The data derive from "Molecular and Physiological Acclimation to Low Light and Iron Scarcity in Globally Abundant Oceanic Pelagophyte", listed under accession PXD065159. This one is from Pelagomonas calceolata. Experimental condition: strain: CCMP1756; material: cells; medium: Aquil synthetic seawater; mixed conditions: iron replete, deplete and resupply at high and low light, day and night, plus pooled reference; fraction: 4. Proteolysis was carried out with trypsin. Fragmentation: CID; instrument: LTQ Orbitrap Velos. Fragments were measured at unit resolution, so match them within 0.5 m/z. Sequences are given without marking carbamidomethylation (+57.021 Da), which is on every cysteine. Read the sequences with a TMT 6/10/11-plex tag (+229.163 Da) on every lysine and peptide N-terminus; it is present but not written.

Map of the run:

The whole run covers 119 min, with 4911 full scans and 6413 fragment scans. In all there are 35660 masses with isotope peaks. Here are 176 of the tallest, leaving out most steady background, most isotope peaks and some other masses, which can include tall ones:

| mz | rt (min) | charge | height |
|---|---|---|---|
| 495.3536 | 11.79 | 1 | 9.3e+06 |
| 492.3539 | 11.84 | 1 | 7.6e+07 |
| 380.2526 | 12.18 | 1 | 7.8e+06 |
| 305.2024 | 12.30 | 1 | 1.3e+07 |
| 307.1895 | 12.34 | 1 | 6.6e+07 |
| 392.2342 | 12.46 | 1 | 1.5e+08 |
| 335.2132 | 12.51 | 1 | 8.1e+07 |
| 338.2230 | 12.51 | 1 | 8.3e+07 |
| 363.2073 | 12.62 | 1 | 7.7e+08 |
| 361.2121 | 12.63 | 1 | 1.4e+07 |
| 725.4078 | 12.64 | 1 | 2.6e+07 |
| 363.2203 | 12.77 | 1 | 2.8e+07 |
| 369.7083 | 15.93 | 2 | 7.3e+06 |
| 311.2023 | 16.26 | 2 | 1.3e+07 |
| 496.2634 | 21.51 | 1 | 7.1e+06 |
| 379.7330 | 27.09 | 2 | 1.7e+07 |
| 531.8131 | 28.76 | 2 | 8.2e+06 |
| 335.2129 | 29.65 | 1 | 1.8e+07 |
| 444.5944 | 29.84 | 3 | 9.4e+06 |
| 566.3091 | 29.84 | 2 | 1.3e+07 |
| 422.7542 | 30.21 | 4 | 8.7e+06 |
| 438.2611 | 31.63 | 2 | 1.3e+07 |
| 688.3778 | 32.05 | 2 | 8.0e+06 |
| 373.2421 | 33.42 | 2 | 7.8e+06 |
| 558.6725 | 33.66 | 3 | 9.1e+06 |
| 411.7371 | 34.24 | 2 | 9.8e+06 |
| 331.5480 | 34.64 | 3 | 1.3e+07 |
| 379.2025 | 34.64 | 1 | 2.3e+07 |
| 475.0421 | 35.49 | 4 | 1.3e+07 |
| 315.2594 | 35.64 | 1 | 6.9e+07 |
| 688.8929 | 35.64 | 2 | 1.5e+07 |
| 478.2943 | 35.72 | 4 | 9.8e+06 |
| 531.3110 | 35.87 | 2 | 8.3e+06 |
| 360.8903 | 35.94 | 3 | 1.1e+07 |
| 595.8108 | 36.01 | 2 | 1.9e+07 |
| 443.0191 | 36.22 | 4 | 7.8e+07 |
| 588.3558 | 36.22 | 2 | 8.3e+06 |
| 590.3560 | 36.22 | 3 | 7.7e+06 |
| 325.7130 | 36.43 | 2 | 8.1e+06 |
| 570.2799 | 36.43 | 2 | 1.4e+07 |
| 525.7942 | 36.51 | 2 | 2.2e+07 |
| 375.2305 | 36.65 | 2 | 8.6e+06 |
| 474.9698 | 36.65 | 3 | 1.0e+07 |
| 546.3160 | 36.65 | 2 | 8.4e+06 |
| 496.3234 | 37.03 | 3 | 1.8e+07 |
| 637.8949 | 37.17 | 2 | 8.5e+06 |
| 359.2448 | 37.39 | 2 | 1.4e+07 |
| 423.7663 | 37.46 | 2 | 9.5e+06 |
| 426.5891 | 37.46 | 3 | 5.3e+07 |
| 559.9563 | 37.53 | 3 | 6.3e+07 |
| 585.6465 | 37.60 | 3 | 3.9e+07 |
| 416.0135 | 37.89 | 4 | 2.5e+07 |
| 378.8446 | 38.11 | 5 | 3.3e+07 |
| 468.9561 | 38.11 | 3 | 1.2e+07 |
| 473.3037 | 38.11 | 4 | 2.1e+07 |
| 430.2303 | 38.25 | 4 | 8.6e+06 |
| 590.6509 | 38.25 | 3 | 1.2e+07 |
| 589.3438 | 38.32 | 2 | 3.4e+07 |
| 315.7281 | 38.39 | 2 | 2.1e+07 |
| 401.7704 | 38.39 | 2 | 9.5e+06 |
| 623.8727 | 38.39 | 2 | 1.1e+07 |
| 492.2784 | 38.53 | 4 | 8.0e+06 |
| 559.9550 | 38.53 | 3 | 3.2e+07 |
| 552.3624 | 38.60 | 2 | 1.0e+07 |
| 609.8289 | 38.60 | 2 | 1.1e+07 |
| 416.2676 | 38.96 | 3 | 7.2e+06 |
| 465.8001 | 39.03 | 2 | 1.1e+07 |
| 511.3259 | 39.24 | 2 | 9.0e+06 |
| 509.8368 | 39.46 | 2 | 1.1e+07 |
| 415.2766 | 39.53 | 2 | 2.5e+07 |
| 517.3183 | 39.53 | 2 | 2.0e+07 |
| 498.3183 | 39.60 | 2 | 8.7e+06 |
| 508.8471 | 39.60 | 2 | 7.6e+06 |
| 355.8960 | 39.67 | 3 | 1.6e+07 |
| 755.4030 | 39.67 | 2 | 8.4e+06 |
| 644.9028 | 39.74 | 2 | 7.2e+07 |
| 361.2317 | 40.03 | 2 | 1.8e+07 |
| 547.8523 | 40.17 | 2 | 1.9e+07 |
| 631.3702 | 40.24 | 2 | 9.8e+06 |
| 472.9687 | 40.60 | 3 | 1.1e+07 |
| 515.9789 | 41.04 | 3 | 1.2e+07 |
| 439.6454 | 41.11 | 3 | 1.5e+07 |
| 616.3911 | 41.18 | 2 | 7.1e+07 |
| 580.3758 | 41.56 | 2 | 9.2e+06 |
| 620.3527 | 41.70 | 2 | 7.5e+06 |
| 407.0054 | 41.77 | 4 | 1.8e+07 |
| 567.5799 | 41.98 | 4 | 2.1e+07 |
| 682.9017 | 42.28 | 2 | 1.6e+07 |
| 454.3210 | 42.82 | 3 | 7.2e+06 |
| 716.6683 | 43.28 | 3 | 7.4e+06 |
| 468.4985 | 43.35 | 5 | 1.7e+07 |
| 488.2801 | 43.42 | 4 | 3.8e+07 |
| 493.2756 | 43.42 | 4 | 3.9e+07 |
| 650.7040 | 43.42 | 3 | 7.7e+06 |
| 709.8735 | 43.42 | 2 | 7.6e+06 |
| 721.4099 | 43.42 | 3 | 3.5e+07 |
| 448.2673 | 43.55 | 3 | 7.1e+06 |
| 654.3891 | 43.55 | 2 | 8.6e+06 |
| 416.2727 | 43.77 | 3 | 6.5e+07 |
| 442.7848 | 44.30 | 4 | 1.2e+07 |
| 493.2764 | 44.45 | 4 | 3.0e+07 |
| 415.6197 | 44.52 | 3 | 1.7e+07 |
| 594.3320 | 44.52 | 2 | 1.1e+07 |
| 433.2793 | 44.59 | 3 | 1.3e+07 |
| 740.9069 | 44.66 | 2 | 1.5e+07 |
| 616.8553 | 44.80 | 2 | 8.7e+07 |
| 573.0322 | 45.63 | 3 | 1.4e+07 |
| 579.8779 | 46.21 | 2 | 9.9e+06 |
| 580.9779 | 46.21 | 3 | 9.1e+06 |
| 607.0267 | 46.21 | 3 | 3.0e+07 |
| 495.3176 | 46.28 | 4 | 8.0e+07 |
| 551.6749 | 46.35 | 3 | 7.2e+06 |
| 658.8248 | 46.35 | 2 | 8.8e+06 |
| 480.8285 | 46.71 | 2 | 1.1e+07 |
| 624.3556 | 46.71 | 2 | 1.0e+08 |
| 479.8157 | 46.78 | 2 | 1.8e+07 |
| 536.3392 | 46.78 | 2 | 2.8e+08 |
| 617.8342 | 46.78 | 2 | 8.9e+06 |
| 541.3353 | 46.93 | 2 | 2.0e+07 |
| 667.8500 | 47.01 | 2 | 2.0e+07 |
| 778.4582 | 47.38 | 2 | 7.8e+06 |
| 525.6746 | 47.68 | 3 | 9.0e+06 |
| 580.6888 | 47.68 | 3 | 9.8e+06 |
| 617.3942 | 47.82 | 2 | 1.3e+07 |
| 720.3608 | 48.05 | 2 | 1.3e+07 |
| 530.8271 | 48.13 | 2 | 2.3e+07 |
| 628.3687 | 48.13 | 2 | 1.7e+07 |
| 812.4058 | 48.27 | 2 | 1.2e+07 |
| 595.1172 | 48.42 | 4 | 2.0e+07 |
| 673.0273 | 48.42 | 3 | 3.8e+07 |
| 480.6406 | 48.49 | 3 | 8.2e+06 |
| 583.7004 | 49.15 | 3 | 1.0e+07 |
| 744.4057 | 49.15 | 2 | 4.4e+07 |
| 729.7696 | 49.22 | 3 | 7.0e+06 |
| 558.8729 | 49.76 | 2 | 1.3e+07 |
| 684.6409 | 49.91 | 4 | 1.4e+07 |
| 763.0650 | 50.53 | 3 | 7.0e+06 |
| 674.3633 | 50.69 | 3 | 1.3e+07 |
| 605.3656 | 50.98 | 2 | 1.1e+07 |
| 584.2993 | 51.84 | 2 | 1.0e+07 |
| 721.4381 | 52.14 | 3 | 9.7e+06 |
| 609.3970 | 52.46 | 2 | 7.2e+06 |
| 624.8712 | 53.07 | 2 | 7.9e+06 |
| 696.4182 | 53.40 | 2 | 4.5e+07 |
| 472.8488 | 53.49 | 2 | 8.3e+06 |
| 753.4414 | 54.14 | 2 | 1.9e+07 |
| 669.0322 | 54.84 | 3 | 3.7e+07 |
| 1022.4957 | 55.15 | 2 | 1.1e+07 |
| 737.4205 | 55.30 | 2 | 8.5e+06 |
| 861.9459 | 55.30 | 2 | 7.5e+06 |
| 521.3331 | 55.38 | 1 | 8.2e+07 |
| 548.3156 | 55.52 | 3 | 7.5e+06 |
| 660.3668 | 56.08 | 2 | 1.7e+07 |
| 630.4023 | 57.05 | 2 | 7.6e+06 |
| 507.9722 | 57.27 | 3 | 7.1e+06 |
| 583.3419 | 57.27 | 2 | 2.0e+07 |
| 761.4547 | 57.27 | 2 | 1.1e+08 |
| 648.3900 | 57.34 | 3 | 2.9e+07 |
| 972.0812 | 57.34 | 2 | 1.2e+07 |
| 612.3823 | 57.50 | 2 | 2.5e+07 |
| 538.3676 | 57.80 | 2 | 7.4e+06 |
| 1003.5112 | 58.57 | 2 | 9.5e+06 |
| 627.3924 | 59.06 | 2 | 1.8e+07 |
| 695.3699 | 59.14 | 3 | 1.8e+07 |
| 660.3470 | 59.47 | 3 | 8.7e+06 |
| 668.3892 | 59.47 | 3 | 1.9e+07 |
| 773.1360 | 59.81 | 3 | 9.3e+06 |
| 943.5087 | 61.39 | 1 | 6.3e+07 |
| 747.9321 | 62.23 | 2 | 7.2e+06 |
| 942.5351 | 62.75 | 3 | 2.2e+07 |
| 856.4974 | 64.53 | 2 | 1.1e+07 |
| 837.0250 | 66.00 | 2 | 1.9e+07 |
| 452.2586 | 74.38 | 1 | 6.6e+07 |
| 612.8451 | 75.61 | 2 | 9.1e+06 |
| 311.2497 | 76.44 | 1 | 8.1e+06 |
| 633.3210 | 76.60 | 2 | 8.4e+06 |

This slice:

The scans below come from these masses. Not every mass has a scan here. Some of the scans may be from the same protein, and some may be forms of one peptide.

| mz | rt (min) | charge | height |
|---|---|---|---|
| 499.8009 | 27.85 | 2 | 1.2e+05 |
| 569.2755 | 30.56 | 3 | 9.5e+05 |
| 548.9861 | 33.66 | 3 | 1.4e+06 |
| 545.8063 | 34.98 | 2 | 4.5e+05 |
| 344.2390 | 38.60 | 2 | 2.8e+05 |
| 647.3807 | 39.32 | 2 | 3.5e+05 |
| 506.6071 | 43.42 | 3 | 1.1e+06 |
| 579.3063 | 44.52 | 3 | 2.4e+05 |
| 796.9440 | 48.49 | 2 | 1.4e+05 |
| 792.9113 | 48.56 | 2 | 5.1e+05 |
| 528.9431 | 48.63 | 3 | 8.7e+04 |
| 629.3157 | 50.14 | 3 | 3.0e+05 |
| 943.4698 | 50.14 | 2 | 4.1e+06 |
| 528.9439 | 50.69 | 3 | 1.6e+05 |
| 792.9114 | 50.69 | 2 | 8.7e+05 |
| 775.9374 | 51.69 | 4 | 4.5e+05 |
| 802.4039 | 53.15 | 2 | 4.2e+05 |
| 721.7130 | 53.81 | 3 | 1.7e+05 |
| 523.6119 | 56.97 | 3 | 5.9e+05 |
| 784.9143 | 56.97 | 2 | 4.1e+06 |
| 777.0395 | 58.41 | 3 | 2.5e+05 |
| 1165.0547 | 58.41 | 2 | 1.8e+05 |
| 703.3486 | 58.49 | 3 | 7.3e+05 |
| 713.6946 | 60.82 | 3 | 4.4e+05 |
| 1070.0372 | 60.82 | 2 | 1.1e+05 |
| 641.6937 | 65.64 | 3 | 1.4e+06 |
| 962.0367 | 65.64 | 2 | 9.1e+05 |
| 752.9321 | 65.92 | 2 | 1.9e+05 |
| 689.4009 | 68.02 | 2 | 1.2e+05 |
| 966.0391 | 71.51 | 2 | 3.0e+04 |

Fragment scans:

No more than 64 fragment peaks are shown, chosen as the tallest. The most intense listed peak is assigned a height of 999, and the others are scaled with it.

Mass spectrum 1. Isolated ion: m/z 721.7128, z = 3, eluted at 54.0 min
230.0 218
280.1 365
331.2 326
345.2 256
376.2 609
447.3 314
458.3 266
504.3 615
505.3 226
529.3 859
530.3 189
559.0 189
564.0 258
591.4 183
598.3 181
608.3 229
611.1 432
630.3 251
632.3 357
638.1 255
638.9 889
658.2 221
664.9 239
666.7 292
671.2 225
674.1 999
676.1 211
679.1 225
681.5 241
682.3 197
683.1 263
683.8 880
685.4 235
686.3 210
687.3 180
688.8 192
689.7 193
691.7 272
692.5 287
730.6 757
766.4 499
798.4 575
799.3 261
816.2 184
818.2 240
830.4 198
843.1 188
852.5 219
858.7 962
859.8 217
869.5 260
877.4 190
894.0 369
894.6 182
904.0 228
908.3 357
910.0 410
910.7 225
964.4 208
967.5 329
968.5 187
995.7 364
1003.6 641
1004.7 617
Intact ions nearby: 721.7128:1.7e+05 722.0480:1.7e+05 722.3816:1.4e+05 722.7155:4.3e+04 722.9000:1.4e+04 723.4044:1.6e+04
Ion assignments: y(2) +RR (331.2), y(4)(2+) +ID (280.1), y(5) +D (674.1), y(12)(2+) (683.8), y(15)(2+) +PGD (818.2), y(17)(2+) +LA (910.0), b(1) +D (345.2), b(2) +L (458.3), b(3) +A (529.3), b(6) +PGD (798.4), b(7) +A (869.5), y(7)-NH3 (877.4), y(8)-NH3 (964.4), b(4)-H2O (608.3), y(10)(2+) or a(4) (598.3), b(3) iso1 (530.3), b(6) iso1 (799.3)
Putative IDs: {"DLAPGDAVTISYGDIDRR": "99%"}

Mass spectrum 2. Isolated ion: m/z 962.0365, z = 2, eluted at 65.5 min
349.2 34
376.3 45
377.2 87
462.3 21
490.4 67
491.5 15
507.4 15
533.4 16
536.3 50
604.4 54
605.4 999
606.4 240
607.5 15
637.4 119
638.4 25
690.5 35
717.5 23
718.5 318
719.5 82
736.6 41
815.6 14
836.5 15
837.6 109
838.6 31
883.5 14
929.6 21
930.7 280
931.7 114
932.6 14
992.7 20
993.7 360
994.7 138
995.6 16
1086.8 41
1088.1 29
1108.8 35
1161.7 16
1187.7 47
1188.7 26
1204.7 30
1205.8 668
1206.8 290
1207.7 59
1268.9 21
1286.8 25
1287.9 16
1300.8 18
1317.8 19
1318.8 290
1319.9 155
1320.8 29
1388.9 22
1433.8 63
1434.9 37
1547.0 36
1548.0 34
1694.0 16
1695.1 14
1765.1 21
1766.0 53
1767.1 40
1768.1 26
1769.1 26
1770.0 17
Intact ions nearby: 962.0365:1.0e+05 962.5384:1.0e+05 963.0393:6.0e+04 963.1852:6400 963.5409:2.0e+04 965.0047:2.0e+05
Ion assignments: y(1) +K (376.3), y(2) +C (536.3), y(3) +T (637.4), y(4) +V (736.6), y(5) +T (837.6), y(7) +GV (993.7), y(8) +D (1108.8), y(9) +P (1205.8), y(10) +I (1318.8), y(11) +D (1433.8), y(11)(2+) (717.5), y(12) +L (1547.0), b(1) +F (377.2), b(2) +L (490.4), b(3) +D (605.4), b(4) +I (718.5), b(5) +P (815.6), b(6) +D (930.7), b(8) +GV (1086.8), b(10) +TV (1286.8), y(10)-H2O (1300.8), b(10)-H2O (1268.9), a(2) (462.3), a(4) (690.5), b(2) iso1 (491.5), b(3) iso1 (606.4), y(3) iso1 (638.4), y(5) iso1 (838.6), b(6) iso1 (931.7), y(7) iso1 (994.7), y(9) iso1 (1206.8), b(10) iso1 (1287.9), y(10) iso1 (1319.9), y(11) iso1 (1434.9)
Putative IDs: {"FLDIPDGVTVTCK": "99%"}

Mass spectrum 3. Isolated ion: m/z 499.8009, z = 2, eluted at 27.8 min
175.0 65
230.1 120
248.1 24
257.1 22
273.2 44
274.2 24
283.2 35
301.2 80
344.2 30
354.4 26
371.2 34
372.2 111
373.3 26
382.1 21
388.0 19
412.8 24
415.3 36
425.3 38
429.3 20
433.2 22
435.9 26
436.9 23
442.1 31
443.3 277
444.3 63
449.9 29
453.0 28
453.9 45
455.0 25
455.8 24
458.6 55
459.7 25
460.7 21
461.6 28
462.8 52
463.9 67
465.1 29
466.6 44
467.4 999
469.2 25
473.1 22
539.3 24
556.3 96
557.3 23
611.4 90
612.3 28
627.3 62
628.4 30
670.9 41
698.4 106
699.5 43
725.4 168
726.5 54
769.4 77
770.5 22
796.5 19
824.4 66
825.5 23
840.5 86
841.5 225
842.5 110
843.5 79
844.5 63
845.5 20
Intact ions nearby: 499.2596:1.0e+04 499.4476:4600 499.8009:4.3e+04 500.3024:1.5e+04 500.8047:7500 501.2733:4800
Ion assignments: y(1) +R (175.0), y(2) +V (274.2), y(4)(2+) +AN (230.1), y(5) +P (556.3), y(6) +A (627.3), y(7) +A (698.4), b(1) +A (301.2), b(2) +A (372.2), b(3) +A (443.3), b(5) +PA (611.4), b(6) +N (725.4), b(7) +V (824.4), y(2)-NH3 (257.1), y(3)-NH3 (371.2), y(5)-NH3 (539.3), b(3)-H2O (425.3), a(1) (273.2), a(2) (344.2), a(3) (415.3), b(2) iso1 (373.3), b(3) iso1 (444.3), y(5) iso1 (557.3), b(5) iso1 (612.3), y(6) iso1 (628.4), y(7) iso1 (699.5), b(6) iso1 (726.5), b(7) iso1 (825.5)
Putative IDs: {"AAAPANVR": "99%"}

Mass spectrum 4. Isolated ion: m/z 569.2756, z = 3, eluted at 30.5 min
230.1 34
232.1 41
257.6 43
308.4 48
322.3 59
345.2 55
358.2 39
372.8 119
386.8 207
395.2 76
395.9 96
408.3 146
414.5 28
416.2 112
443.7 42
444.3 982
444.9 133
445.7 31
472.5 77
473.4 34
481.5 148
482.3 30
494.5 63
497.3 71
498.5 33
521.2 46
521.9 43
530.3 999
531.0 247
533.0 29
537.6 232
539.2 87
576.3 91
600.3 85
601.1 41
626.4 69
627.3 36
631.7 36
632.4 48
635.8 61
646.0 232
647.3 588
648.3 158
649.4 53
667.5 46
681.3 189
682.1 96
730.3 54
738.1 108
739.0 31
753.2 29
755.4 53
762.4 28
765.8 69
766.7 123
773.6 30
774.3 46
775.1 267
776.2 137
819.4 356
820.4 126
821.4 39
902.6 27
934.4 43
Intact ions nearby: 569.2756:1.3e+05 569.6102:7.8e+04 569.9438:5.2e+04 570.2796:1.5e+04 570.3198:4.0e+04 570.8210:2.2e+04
Ion assignments: y(2) +GR (232.1), y(3) +L (345.2), y(4) +A (416.2), y(5) +C (576.3), y(6) +A (647.3), y(7) +D (762.4), y(8) +G (819.4), y(9) +D (934.4), b(1) +Q (358.2), b(4)(2+) +REE (386.8), b(5)(2+) +D (444.3), b(7)(2+) +GD (530.3), b(9)(2+) +AC (646.0), b(10)(2+) +A (681.3), b(11)(2+) +L (738.1), b(12)(2+) +G (766.7), y(7)-H2O(2+) (372.8), b(2)-NH3 (497.3), b(3)-NH3 (626.4), b(4)-NH3 (755.4), b(3)-NH3 iso1 (627.3), y(6) iso1 (648.3), y(8) iso1 (820.4)
Putative IDs: {"QREEDGDACALGR": "99%"}

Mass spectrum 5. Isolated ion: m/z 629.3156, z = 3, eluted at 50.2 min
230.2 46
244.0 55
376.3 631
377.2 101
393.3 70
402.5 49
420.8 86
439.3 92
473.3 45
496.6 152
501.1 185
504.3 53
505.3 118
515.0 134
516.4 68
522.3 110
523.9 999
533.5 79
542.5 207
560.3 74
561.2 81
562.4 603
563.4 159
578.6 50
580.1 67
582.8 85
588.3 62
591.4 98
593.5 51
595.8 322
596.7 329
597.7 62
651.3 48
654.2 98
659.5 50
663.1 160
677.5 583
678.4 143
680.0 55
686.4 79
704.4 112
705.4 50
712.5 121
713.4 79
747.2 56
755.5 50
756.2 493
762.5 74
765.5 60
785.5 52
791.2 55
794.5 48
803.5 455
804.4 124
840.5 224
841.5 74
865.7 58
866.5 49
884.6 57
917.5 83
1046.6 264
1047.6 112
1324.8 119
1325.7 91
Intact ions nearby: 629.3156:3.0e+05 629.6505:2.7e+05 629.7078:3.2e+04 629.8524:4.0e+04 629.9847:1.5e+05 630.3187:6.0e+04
Ion assignments: y(1) +K (376.3), y(2) +W (562.4), y(3) +D (677.5), y(4) +Y (840.5), y(4)(2+) (420.8), y(6)(2+) +NE (542.5), b(3) +NTD (560.3), b(5) +GS (704.4), b(6) +V (803.5), b(6)(2+) (402.5), b(7) +N (917.5), b(8) +E (1046.6), b(8)(2+) (523.9), b(10) +YD (1324.8), b(10)(2+) (663.1), b(11)(2+) +W (756.2), y(3)-H2O (659.5), y(6)-H2O(2+) (533.5), y(10)-H2O(2+) (712.5), b(5)-H2O (686.4), b(6)-H2O (785.5), b(6)-H2O(2+) (393.3), b(8)-H2O(2+) (515.0), b(9)-H2O(2+) (596.7), y(1) iso1 (377.2), y(2) iso1 (563.4), y(3) iso1 (678.4), b(5) iso1 (705.4), b(6) iso1 (804.4), y(4) iso1 (841.5), b(8) iso1 (1047.6), b(10) iso1 (1325.7)
Putative IDs: {"NTDGSVNEYDWK": "99%"}

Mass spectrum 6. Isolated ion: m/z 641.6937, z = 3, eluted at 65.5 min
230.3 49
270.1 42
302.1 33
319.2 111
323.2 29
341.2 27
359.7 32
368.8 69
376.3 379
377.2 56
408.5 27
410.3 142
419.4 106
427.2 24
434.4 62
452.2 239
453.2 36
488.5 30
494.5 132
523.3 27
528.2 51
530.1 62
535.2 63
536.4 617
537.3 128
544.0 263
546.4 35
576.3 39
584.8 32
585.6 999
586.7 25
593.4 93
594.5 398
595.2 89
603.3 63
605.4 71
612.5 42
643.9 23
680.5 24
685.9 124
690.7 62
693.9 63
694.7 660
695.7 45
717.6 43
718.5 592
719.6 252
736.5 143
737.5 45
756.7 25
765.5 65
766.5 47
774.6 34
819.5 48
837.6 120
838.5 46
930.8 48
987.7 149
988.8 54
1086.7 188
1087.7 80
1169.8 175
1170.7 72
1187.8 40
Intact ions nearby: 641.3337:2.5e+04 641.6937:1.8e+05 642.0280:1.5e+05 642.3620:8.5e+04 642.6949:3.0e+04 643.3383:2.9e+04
The same neutral mass as scan 2, at another charge and at about the same time. The peaks in common include scan 2's b(3), b(4), b(8), y(1), y(2), y(4), y(5) and y(11)(2+).
Ion assignments: y(1) +K (376.3), y(2) +C (536.4), y(3)(2+) +T (319.2), y(4) +V (736.5), y(4)(2+) (368.8), y(5) +T (837.6), y(5)(2+) (419.4), y(9)(2+) (603.3), y(11)(2+) +DI (717.6), b(3) +FLD (605.4), b(4) +I (718.5), b(7) +PDG (987.7), b(7)(2+) (494.5), b(8) +V (1086.7), b(8)(2+) (544.0), b(9) +T (1187.8), b(9)(2+) (594.5), b(10)(2+) +V (643.9), b(11)(2+) +T (694.7), y(5)-H2O (819.5), b(9)-H2O (1169.8), b(9)-H2O(2+) (585.6), y(2) iso1 (537.3), b(4) iso1 (719.6), y(4) iso1 (737.5), y(5) iso1 (838.5), b(7) iso1 (988.8), b(8) iso1 (1087.7), b(9)-H2O iso1 (1170.7)
Putative IDs: {"FLDIPDGVTVTCK": "99%"}

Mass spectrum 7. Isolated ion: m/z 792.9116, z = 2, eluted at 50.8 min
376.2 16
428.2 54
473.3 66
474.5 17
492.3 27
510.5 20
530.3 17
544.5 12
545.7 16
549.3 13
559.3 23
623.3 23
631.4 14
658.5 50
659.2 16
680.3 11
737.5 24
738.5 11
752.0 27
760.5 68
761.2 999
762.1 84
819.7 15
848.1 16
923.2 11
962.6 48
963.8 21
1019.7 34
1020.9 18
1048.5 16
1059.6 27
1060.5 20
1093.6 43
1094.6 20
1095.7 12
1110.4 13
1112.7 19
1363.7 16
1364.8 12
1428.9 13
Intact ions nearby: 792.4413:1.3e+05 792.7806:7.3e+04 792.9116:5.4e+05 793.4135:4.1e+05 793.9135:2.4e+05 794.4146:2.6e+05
Ion assignments: y(2) +PK (473.3), y(4) +SA (631.4), y(7) +PSF (962.6), y(8) +M (1093.6), b(2) +M(+15.99)D (492.3), b(3) +M (623.3), y(5)-H2O (760.5), y(2) iso1 (474.5), y(7) iso1 (963.8)
Putative IDs: {"M(+15.99)DMPSFSAPK": "99%"}

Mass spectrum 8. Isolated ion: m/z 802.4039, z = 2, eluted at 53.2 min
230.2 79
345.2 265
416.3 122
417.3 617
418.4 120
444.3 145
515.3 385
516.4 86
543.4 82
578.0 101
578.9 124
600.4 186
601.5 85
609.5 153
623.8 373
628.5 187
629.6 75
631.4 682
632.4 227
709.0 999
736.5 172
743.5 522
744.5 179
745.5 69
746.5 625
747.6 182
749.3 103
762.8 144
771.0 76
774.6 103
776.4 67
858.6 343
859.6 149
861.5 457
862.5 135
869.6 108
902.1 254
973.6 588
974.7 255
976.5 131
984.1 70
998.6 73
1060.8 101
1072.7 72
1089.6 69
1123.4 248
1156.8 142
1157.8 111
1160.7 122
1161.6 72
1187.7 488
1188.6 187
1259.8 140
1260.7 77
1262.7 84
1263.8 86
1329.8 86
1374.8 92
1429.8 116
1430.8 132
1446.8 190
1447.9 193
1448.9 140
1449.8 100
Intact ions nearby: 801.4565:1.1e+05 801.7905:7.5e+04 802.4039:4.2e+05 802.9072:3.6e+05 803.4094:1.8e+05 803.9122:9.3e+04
Ion assignments: y(3) +LER (417.3), y(5) +VD (631.4), y(6) +D (746.5), y(7) +D (861.5), y(8) +D (976.5), y(9) +L (1089.6), y(10) +A (1160.7), y(11) +V (1259.8), b(1) +D (345.2), b(2) +V (444.3), b(3) +A (515.3), b(4) +L (628.5), b(5) +D (743.5), b(6) +D (858.6), b(7) +D (973.6), b(8) +V (1072.7), b(9) +D (1187.7), b(11) +LE (1429.8), a(2) (416.3), a(4) (600.4), y(3) iso1 (418.4), b(3) iso1 (516.4), b(4) iso1 (629.6), y(5) iso1 (632.4), b(5) iso1 (744.5), y(6) iso1 (747.6), b(6) iso1 (859.6), y(7) iso1 (862.5), b(7) iso1 (974.7), y(10) iso1 (1161.6), b(9) iso1 (1188.6), y(11) iso1 (1260.7)
Putative IDs: {"DVALDDDVDLER": "99%"}

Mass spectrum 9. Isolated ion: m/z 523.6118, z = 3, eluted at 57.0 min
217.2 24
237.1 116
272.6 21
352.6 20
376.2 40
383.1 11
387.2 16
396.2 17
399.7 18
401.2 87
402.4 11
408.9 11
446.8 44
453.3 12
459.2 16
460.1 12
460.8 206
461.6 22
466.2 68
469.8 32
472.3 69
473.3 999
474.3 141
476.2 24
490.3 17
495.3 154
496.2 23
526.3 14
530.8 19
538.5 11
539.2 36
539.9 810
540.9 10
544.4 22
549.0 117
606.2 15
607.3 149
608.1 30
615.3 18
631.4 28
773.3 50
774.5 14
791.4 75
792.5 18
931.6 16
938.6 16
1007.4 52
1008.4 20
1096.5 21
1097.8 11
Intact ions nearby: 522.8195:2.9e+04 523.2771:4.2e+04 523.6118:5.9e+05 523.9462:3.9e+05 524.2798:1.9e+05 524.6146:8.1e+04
Relative to scan 7, the neutral mass is about 16.00 Da lighter. Recurring here: that scan's y(2) and y(4). Moved by the same mass: scan 7's b(2) to 476.2, b(3) to 607.3.
Ion assignments: y(1) +K (376.2), y(2) +P (473.3), y(2)(2+) (237.1), y(3) +A (544.4), y(3)(2+) (272.6), y(4) +S (631.4), b(2) +MD (476.2), b(3) +M (607.3), b(4)(2+) +P (352.6), b(5) +S (791.4), b(6)(2+) +F (469.8), b(8) +SA (1096.5), b(8)(2+) (549.0), b(5)-H2O (773.3), b(6)-H2O(2+) (460.8), b(7)-H2O (1007.4), b(8)-H2O(2+) (539.9), y(2) iso1 (474.3), b(3) iso1 (608.1), b(5)-H2O iso1 (774.5), b(5) iso1 (792.5), b(7)-H2O iso1 (1008.4)
Putative IDs: {"MDMPSFSAPK": "99%"}

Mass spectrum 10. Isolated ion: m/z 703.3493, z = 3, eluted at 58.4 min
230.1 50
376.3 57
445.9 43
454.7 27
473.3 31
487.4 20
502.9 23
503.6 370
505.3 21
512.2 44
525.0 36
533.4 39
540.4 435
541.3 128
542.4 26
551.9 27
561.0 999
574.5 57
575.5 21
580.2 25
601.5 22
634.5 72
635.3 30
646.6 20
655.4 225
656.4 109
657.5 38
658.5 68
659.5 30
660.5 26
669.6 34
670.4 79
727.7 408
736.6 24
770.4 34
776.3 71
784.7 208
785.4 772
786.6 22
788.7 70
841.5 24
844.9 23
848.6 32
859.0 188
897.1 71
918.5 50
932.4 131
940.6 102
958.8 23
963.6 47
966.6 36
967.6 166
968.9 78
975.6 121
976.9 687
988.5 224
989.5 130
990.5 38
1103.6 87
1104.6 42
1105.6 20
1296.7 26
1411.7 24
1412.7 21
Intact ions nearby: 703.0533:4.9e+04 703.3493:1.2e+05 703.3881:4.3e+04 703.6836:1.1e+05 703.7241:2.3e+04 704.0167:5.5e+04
Ion assignments: y(4) (540.4), y(5) +D (655.4), y(6) +D (770.4), y(7) +A (841.5), y(8) +F (988.5), y(9) +D (1103.6), y(11)(2+) +KD (788.7), b(3) +SSE (533.4), b(4)(2+) +K (445.9), b(5)(2+) +D (503.6), b(6)(2+) +D (561.0), b(7)(2+) +F (634.5), b(9)(2+) +AD (727.7), b(10)(2+) +D (784.7), b(12)(2+) +FF (932.4), b(13)(2+) +A (967.6), a(3) (505.3), y(4) iso1 (541.3), y(5) iso1 (656.4), y(8) iso1 (989.5), y(9) iso1 (1104.6)
Putative IDs: {"SSEKDDFADDFFAR": "99%"}

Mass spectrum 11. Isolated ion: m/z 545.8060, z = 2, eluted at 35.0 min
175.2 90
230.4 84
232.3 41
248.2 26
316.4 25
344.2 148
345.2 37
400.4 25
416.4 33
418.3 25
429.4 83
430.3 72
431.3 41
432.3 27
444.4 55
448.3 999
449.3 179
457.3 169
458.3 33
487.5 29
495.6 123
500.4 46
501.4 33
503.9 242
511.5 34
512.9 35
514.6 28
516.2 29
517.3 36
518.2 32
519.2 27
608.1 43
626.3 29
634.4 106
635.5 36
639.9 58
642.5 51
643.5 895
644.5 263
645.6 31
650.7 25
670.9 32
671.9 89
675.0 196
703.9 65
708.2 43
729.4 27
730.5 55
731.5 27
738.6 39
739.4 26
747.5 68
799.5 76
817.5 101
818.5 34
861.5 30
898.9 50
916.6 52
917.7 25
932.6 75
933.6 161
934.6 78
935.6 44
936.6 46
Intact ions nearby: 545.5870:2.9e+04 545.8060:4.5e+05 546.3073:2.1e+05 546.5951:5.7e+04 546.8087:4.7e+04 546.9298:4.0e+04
Ion assignments: y(1) +R (175.2), y(4) +SSV (448.3), y(6) +AD (634.4), y(7) +I (747.5), b(2) +NI (457.3), b(4) +AD (643.5), b(6) +SS (817.5), b(7) +V (916.6), y(7)-H2O (729.4), b(3)-NH3 (511.5), b(4)-NH3 (626.3), b(6)-H2O (799.5), a(2) (429.4), a(3) (500.4), b(1) or y(3)-NH3 (344.2), y(4) iso1 (449.3), b(2) iso1 (458.3), y(6) iso1 (635.5), b(4) iso1 (644.5), b(6) iso1 (818.5), b(7) iso1 (917.7)
Putative IDs: {"NIADSSVR": "99%"}

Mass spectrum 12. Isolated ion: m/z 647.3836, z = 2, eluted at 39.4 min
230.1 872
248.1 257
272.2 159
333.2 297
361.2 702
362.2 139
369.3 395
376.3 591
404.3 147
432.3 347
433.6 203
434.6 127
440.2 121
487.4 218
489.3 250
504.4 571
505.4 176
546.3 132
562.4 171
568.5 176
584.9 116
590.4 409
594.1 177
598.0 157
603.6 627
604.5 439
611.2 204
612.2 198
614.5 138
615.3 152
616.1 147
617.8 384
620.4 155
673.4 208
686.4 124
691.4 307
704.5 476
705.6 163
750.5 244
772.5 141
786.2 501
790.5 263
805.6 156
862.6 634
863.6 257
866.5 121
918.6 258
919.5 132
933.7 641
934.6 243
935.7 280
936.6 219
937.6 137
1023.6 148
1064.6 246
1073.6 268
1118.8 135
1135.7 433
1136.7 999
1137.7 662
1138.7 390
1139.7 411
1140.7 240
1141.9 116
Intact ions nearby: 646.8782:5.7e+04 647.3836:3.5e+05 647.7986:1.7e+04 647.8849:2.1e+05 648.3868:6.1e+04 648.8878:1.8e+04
Ion assignments: y(1) +K (376.3), y(2) +Q (504.4), y(3) +V (603.6), y(4) +T (704.5), y(5) +T (805.6), y(6) +G (862.6), y(7) +A (933.7), b(1) +M (361.2), b(2) +A (432.3), b(3) +G (489.3), b(4) +T (590.4), b(5) +T (691.4), b(6) +V (790.5), b(7) +Q (918.6), y(2)-NH3 (487.4), b(5)-H2O (673.4), b(6)-H2O (772.5), a(1) (333.2), a(2) (404.3), a(4) (562.4), b(1) iso1 (362.2), y(2) iso1 (505.4), y(4) iso1 (705.6), y(6) iso1 (863.6), b(7) iso1 (919.5), y(7) iso1 (934.6)
Putative IDs: {"MAGTTVQK": "99%"}

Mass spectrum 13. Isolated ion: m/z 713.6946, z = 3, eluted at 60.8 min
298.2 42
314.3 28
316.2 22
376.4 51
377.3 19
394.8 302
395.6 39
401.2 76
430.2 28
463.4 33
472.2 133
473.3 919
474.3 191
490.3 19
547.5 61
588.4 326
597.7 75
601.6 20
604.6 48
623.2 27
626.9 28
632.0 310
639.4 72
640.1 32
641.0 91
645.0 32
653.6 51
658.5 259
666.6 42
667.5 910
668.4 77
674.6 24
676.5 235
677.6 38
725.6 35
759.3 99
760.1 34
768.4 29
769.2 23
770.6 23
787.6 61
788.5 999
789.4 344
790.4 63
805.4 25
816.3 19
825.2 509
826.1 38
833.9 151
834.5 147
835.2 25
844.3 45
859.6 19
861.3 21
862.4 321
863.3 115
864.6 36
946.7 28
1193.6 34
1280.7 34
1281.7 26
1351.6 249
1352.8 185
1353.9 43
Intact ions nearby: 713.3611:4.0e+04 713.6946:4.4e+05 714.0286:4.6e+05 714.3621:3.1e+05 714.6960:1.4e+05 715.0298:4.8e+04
Ion assignments: y(1) +K (376.4), y(2) +P (473.3), y(3) +M (604.6), y(5) +PS (788.5), y(5)(2+) (394.8), y(6) +A (859.6), y(6)(2+) (430.2), y(7) +S (946.7), y(10)(2+) +PSF (639.4), b(6) (862.4), b(9) +PSF (1193.6), b(10) +S (1280.7), b(10)(2+) (641.0), b(11) +A (1351.6), b(11)(2+) (676.5), b(13)(2+) +PS (768.4), b(14)(2+) +M (833.9), b(6)-H2O (844.3), b(9)-H2O(2+) (588.4), b(10)-H2O(2+) (632.0), b(11)-H2O(2+) (667.5), b(13)-H2O(2+) (759.3), b(14)-H2O(2+) (825.2), y(2) iso1 (474.3), y(5) iso1 (789.4), b(6) iso1 (863.3), b(10) iso1 (1281.7), b(11) iso1 (1352.8)
Putative IDs: {"MDAPSMPSFSAPSMPK": "99%"}

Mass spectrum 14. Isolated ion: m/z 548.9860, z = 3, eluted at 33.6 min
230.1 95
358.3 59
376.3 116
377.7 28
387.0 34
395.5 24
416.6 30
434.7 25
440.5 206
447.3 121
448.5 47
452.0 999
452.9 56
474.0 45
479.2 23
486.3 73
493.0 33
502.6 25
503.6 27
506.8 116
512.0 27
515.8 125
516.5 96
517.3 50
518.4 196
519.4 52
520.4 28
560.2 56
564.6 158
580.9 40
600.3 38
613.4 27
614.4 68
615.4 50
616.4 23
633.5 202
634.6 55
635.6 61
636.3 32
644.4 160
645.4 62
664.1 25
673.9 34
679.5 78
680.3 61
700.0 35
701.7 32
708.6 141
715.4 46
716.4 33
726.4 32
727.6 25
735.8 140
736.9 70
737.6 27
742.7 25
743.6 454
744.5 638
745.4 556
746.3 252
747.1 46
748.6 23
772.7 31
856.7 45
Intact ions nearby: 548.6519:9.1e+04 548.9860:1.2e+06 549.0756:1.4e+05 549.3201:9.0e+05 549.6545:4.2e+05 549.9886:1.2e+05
Ion assignments: y(1) +K (376.3), y(2) +A (447.3), y(3) +A (518.4), y(4) +D (633.5), y(6)(2+) +LR (452.0), y(7)(2+) +E (516.5), y(9)(2+) +QQ (644.4), b(2) +QQ (486.3), b(3) +Q (614.4), b(4) +E (743.6), b(6)(2+) +LR (506.8), b(7)(2+) +D (564.6), b(4)-NH3 (726.4), y(2) iso1 (448.5), y(3) iso1 (519.4), y(4) iso1 (634.6)
Putative IDs: {"QQQELRDAAK": "99%"}

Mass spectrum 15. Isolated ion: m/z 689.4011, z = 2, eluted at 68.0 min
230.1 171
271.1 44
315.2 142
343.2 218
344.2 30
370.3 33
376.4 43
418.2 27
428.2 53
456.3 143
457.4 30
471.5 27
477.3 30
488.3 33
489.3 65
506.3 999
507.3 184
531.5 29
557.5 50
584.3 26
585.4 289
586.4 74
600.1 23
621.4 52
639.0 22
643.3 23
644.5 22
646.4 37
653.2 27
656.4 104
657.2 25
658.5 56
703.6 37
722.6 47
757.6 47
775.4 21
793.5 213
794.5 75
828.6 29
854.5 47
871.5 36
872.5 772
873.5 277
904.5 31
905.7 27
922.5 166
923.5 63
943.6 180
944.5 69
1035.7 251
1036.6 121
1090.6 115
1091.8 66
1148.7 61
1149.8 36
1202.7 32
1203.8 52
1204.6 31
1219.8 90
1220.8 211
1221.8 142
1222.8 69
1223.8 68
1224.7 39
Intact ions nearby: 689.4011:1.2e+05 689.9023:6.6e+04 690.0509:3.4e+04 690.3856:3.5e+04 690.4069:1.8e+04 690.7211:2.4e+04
Ion assignments: y(4) (506.3), y(5) +D (621.4), y(7) +AT (793.5), y(8) +E (922.5), y(9) +L (1035.7), b(1) +L (343.2), b(2) +L (456.3), b(3) +E (585.4), b(4) +A (656.4), b(5) +T (757.6), b(6) +D (872.5), b(7) +A (943.6), b(8) +F (1090.6), b(9) +L (1203.8), y(4)-H2O (488.3), y(4)-NH3 (489.3), y(7)-H2O (775.4), y(8)-H2O (904.5), b(6)-H2O (854.5), a(1) (315.2), a(3) (557.5), b(2) iso1 (457.4), y(4) iso1 (507.3), b(3) iso1 (586.4), y(7) iso1 (794.5), b(6) iso1 (873.5), y(8) iso1 (923.5), b(7) iso1 (944.5), y(9) iso1 (1036.6), b(8) iso1 (1091.8), b(9) iso1 (1204.6)
Putative IDs: {"LLEATDAFLR": "99%"}

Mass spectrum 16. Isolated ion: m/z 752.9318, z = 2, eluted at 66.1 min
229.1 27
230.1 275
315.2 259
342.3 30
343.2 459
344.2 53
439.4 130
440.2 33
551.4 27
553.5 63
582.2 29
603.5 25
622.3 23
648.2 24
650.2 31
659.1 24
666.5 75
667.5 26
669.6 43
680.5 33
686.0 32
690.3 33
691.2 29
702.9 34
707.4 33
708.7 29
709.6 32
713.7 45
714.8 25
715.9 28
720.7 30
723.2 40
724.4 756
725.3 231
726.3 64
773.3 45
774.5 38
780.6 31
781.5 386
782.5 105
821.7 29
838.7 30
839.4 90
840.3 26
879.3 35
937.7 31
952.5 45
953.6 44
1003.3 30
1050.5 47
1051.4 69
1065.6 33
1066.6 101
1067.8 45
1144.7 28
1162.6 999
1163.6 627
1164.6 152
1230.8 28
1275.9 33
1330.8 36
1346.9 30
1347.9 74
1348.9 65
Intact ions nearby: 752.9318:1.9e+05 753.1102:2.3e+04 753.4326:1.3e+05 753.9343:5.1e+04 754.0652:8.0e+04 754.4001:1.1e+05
Ion assignments: y(3) +YTR (439.4), y(6) +GVE (724.4), y(7) +D (839.4), y(8) +L (952.5), y(9) +L (1065.6), y(10) +P (1162.6), b(1) +I (343.2), b(3) +PL (553.5), b(4) +L (666.5), b(5) +D (781.5), b(7) +GV (937.7), b(8) +E (1066.6), b(10) +YT (1330.8), y(6)-NH3 (707.4), y(10)-H2O (1144.7), a(1) (315.2), y(6) iso1 (725.3), b(5) iso1 (782.5), y(7) iso1 (840.3), y(10) iso1 (1163.6)
Putative IDs: {"IPLLDGVEYTR": "99%"}

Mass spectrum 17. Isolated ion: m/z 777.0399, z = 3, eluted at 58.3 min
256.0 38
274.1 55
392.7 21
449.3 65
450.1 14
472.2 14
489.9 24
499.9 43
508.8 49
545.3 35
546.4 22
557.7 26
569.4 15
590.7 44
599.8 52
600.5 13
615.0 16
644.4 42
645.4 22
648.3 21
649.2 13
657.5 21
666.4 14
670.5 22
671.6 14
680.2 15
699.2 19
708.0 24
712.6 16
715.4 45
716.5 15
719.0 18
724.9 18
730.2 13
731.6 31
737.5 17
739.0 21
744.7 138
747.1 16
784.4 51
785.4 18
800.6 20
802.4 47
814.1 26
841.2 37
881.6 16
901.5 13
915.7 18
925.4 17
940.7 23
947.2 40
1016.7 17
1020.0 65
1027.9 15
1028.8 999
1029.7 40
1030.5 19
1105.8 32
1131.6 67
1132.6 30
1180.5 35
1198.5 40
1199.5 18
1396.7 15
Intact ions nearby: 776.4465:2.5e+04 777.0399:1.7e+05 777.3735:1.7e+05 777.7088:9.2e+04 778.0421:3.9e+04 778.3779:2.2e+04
Ion assignments: y(3) +PGT (274.1), y(11) (1198.5), y(11)(2+) (599.8), y(12)(2+) +D (657.5), y(13)(2+) +T (708.0), b(3) +DTV (545.3), b(4) +V (644.4), b(5) +A (715.4), b(6) +S (802.4), b(9) +LTD (1131.6), b(14)(2+) (841.2), b(16)(2+) +PD (947.2), b(17)(2+) +Y (1028.8), b(19)(2+) +PG (1105.8), y(11)-H2O (1180.5), y(11)-H2O(2+) (590.7), y(12)-H2O(2+) (648.3), b(6)-H2O (784.4), b(4) iso1 (645.4), b(5) iso1 (716.5), b(6)-H2O iso1 (785.4), b(9) iso1 (1132.6), y(11) iso1 (1199.5)
Putative IDs: {"DTVVASLTDPAEDHPDYPGT": "99%"}

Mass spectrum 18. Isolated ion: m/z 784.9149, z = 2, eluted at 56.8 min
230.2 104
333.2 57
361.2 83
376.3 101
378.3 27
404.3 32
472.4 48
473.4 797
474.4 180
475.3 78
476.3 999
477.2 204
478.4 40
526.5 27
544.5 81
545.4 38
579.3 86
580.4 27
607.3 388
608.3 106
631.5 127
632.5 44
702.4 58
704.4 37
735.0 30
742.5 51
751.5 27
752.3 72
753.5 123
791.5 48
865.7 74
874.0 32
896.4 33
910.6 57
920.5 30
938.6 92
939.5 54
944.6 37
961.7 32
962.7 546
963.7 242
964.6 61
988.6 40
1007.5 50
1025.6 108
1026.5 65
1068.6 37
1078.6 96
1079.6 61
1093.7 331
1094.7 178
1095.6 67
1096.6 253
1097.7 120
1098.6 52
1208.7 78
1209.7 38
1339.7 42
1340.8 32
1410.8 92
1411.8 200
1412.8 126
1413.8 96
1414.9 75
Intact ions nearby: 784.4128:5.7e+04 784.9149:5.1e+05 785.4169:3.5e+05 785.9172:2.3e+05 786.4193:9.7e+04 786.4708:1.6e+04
Same neutral mass as scan 9, in a different charge state and at about the same time. Recurring here: that scan's b(2), b(3), b(5), b(8), y(1), y(2), y(3) and y(4).
Ion assignments: y(1) +K (376.3), y(2) +P (473.4), y(3) +A (544.5), y(4) +S (631.5), y(6) +SF (865.7), y(7) +P (962.7), y(8) +M (1093.7), y(9) +D (1208.7), b(1) +M (361.2), b(2) +D (476.3), b(3) +M (607.3), b(4) +P (704.4), b(5) +S (791.5), b(6) +F (938.6), b(7) +S (1025.6), b(8) +A (1096.6), y(7)-H2O (944.6), b(6)-H2O (920.5), b(7)-H2O (1007.5), b(8)-H2O (1078.6), a(3) (579.3), a(6) (910.6), a(8) (1068.6), y(2) iso1 (474.4), b(2) iso1 (477.2), y(3) iso1 (545.4), b(3) iso1 (608.3), y(4) iso1 (632.5), b(6) iso1 (939.5), y(7) iso1 (963.7), b(7) iso1 (1026.5), y(8) iso1 (1094.7), b(8) iso1 (1097.7), y(9) iso1 (1209.7)
Putative IDs: {"MDMPSFSAPK": "99%"}

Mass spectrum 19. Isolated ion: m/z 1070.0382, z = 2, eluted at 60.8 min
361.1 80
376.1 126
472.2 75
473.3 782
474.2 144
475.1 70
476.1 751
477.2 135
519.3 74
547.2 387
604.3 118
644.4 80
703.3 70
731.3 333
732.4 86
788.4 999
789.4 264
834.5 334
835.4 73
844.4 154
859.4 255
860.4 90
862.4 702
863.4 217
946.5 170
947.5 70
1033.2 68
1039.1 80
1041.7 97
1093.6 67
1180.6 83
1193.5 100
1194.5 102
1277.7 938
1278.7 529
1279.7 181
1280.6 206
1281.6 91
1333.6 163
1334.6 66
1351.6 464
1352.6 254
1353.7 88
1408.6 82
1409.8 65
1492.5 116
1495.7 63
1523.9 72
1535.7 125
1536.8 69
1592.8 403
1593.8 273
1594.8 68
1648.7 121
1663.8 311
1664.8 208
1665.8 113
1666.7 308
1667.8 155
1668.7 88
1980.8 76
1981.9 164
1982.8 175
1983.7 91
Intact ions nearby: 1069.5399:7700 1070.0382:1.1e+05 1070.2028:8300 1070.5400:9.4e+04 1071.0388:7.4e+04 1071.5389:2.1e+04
The same neutral mass as scan 13, at another charge and at about the same time. Recurring here: that scan's b(10), b(11), y(1), y(2), y(3), y(5), y(6) and y(7).
Ion assignments: y(1) +K (376.1), y(2) +P (473.3), y(3) +M (604.3), y(5) +PS (788.4), y(6) +A (859.4), y(7) +S (946.5), y(8) +F (1093.6), y(9) +S (1180.6), y(10) +P (1277.7), y(11) +M (1408.6), y(12) +S (1495.7), y(13) +P (1592.8), y(14) +A (1663.8), b(1) +M (361.1), b(2) +D (476.1), b(3) +A (547.2), b(4) +P (644.4), b(5) +S (731.3), b(6) +M (862.4), b(9) +PSF (1193.5), b(10) +S (1280.6), b(11) +A (1351.6), b(13) +PS (1535.7), b(14) +M (1666.7), b(6)-H2O (844.4), b(11)-H2O (1333.6), b(14)-H2O (1648.7), a(3) (519.3), a(5) (703.3), a(6) (834.5), y(2) iso1 (474.2), b(2) iso1 (477.2), b(5) iso1 (732.4), y(5) iso1 (789.4), y(6) iso1 (860.4), b(6) iso1 (863.4), y(7) iso1 (947.5), y(10) iso1 (1278.7), b(10) iso1 (1281.6), b(11)-H2O iso1 (1334.6), b(11) iso1 (1352.6), y(11) iso1 (1409.8), b(13) iso1 (1536.8), y(13) iso1 (1593.8), y(14) iso1 (1664.8), b(14) iso1 (1667.8)
Putative IDs: {"MDAPSMPSFSAPSMPK": "99%"}

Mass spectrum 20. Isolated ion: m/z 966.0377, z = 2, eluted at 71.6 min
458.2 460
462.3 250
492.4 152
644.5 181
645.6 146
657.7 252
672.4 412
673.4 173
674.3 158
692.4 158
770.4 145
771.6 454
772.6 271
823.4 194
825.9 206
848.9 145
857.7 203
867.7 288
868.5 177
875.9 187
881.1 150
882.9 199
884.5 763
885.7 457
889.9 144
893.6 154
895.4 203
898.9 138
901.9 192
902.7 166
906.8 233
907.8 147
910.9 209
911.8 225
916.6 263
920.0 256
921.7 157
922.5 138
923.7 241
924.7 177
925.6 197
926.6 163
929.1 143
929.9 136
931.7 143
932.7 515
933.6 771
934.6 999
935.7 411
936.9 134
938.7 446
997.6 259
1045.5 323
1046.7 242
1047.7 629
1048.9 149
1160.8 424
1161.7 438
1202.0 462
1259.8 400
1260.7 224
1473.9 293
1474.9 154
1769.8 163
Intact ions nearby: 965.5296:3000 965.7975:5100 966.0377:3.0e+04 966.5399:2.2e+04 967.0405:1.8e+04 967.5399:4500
Ion assignments: y(4) (462.3), y(8) (884.5), y(9) +I (997.6), y(10) +Y (1160.8), y(11) +V (1259.8), y(13) +TL (1473.9), b(2) +LD (458.2), b(4) +TL (672.4), b(5) +V (771.6), b(6) +Y (934.6), b(7) +I (1047.7), y(7)-NH3 (770.4), b(6)-H2O (916.6), a(4) (644.5), b(4) iso1 (673.4), b(5) iso1 (772.6), y(8) iso1 (885.7), b(6) iso1 (935.7), y(11) iso1 (1260.7), y(13) iso1 (1474.9)
Putative IDs: {"LDTLVYIPLPDEASR": "99%"}

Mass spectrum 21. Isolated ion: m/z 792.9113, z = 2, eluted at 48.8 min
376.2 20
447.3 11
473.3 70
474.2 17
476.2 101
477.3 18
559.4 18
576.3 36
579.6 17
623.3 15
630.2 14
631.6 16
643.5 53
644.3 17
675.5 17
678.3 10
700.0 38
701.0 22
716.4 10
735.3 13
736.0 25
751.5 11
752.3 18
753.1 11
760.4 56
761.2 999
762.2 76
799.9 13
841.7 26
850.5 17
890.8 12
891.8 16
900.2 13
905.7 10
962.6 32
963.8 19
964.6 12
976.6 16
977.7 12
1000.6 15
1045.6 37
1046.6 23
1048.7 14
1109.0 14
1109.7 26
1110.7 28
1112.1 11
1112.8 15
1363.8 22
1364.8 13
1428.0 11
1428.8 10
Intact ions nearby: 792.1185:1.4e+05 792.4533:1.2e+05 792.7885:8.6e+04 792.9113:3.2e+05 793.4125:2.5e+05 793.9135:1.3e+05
Against scan 18, the neutral mass is about 15.99 Da heavier. The peaks in common include that scan's b(2), y(1), y(2) and y(7). Shifted by that mass: scan 18's y(8) to 1109.7.
Ion assignments: y(1) +K (376.2), y(2) +P (473.3), y(7) (962.6), y(8) +M(+15.99) (1109.7), b(2) +MD (476.2), y(5)-H2O (760.4), y(2) iso1 (474.2), b(2) iso1 (477.3), y(7) iso1 (963.8)
Putative IDs: {"MDM(+15.99)PSFSAPK": "90%"}

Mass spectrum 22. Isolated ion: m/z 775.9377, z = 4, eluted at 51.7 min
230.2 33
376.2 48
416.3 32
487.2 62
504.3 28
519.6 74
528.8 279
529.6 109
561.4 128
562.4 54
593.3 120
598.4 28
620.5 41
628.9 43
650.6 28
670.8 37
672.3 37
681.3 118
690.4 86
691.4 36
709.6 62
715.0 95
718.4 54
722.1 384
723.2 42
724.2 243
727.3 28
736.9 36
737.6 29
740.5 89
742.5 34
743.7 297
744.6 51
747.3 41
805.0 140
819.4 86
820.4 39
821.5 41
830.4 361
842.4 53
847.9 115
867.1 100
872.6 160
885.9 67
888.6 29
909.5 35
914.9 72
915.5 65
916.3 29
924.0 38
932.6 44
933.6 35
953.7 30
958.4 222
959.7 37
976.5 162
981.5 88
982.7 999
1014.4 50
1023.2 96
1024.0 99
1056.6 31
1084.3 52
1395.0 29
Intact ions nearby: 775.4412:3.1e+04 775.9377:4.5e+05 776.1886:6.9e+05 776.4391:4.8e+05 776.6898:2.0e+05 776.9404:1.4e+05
Ion assignments: y(1) +K (376.2), y(3) +GA (504.3), y(4) +G (561.4), y(5) +E (690.4), y(6) +E (819.4), y(7) +I (932.6), y(9)(2+) +KQ (709.6), y(11)(2+) +IQ (830.4), y(14)(2+) +AAD (958.4), y(15)(2+) +E (1023.2), y(18)(3+) +PKD (872.6), b(2) +EG (416.3), b(3) +A (487.2), b(6) +PKD (1056.6), b(6)(2+) (528.8), b(7)(2+) +E (593.3), b(8)(2+) +A (628.9), b(10)(2+) +AD (722.1), b(12)(2+) +IQ (842.4), b(13)(3+) +K (681.3), b(14)(3+) +Q (724.2), y(5)-H2O (672.3), y(7)-NH3 (915.5), y(4) iso1 (562.4), y(5) iso1 (691.4), y(6) iso1 (820.4), y(7)-NH3 iso1 (916.3)
Putative IDs: {"EGAPKDEAADIQKQIEEGGAK": "99%"}

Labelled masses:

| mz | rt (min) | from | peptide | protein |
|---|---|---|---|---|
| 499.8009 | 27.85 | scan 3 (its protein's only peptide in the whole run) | AAAPANVR | GPI inositol-deacylase (A0A8J2SG15) (rests on one peptide) |
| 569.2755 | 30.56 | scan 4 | QREEDGDACALGR | Vesicle-fusing ATPase (A0A8J2X3U0) |
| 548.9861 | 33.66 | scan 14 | QQQELRDAAK | Uncharacterized protein (A0A8J2SJY7) |
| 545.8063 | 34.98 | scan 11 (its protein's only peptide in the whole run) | NIADSSVR | Uncharacterized protein (A0A7S4E201) (rests on one peptide) |
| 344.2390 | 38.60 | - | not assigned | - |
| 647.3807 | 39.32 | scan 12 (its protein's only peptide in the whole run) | MAGTTVQK | Sulfotransferase domain-containing protein (A0A8J2SRG5) (rests on one peptide) |
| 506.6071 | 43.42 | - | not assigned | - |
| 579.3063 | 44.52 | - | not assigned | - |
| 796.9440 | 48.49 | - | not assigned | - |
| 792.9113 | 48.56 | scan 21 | MDM(+15.99)PSFSAPK | a variant or close relative of Uncharacterized protein (A0A8J2SJY7) |
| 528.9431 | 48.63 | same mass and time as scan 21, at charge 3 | MDM(+15.99)PSFSAPK | a variant or close relative of Uncharacterized protein (A0A8J2SJY7) |
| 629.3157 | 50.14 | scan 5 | NTDGSVNEYDWK | Uncharacterized protein (A0A7S3ZV04) |
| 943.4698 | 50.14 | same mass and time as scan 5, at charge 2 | NTDGSVNEYDWK | Uncharacterized protein (A0A7S3ZV04) |
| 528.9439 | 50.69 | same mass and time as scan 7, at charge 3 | M(+15.99)DMPSFSAPK | a variant or close relative of Uncharacterized protein (A0A8J2SJY7) |
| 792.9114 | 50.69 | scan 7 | M(+15.99)DMPSFSAPK | a variant or close relative of Uncharacterized protein (A0A8J2SJY7) |
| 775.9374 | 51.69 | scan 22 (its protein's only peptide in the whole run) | EGAPKDEAADIQKQIEEGGAK | 50S ribosomal protein L12, chloroplastic (A0A7S3ZQF9) (rests on one peptide) |
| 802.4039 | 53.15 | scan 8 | DVALDDDVDLER | Vesicle-fusing ATPase (A0A8J2X3U0) |
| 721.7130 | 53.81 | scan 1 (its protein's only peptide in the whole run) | DLAPGDAVTISYGDIDRR | SET domain-containing protein (A0A8J2X270) (rests on one peptide) |
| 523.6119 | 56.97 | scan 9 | MDMPSFSAPK | a variant or close relative of Uncharacterized protein (A0A8J2SJY7) |
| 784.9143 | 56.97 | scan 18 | MDMPSFSAPK | a variant or close relative of Uncharacterized protein (A0A8J2SJY7) |
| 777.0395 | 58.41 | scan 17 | DTVVASLTDPAEDHPDYPGT | Uncharacterized protein (A0A7S3ZV04) |
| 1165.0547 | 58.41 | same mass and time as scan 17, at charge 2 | DTVVASLTDPAEDHPDYPGT | Uncharacterized protein (A0A7S3ZV04) |
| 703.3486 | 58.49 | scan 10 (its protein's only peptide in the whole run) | SSEKDDFADDFFAR | asparagine--tRNA ligase (A0A7S4A5B3) (rests on one peptide) |
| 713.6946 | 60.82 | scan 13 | MDAPSMPSFSAPSMPK | Uncharacterized protein (A0A8J2SJY7) |
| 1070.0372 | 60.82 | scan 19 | MDAPSMPSFSAPSMPK | Uncharacterized protein (A0A8J2SJY7) |
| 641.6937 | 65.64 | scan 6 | FLDIPDGVTVTCK | Large ribosomal subunit protein uL6 alpha-beta domain-containing protein (A0A8J2WY53) |
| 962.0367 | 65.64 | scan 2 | FLDIPDGVTVTCK | Large ribosomal subunit protein uL6 alpha-beta domain-containing protein (A0A8J2WY53) |
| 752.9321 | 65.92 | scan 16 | IPLLDGVEYTR | Large ribosomal subunit protein uL6 alpha-beta domain-containing protein (A0A8J2WY53) |
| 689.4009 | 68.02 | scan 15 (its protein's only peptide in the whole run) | LLEATDAFLR | Conserved oligomeric Golgi complex subunit 1 (A0A7S4E6X3) (rests on one peptide) |
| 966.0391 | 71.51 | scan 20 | LDTLVYIPLPDEASR | Vesicle-fusing ATPase (A0A8J2X3U0) |

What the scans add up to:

- Scans 2, 6 and 16: 2 peptides of Large ribosomal subunit protein uL6 alpha-beta domain-containing protein (PECAL_4P03220, A0A8J2WY53). These scans cover residues 9-21 and 122-132 of its 187 residues.
- Scans 4, 8 and 20: 3 peptides of Vesicle-fusing ATPase (PECAL_6P10320, A0A8J2X3U0). These scans cover residues 92-104, 418-429 and 673-687 of its 808 residues.
- Scans 5 and 17: 2 peptides of Uncharacterized protein (PCAL00307_LOCUS10321, A0A7S3ZV04). These scans cover residues 289-300 and 469-488 of its 495 residues.
- Scans 7, 9, 13, 14, 18, 19 and 21: 3 peptides of Uncharacterized protein (PECAL_2P14040, A0A8J2SJY7) or of its close relatives.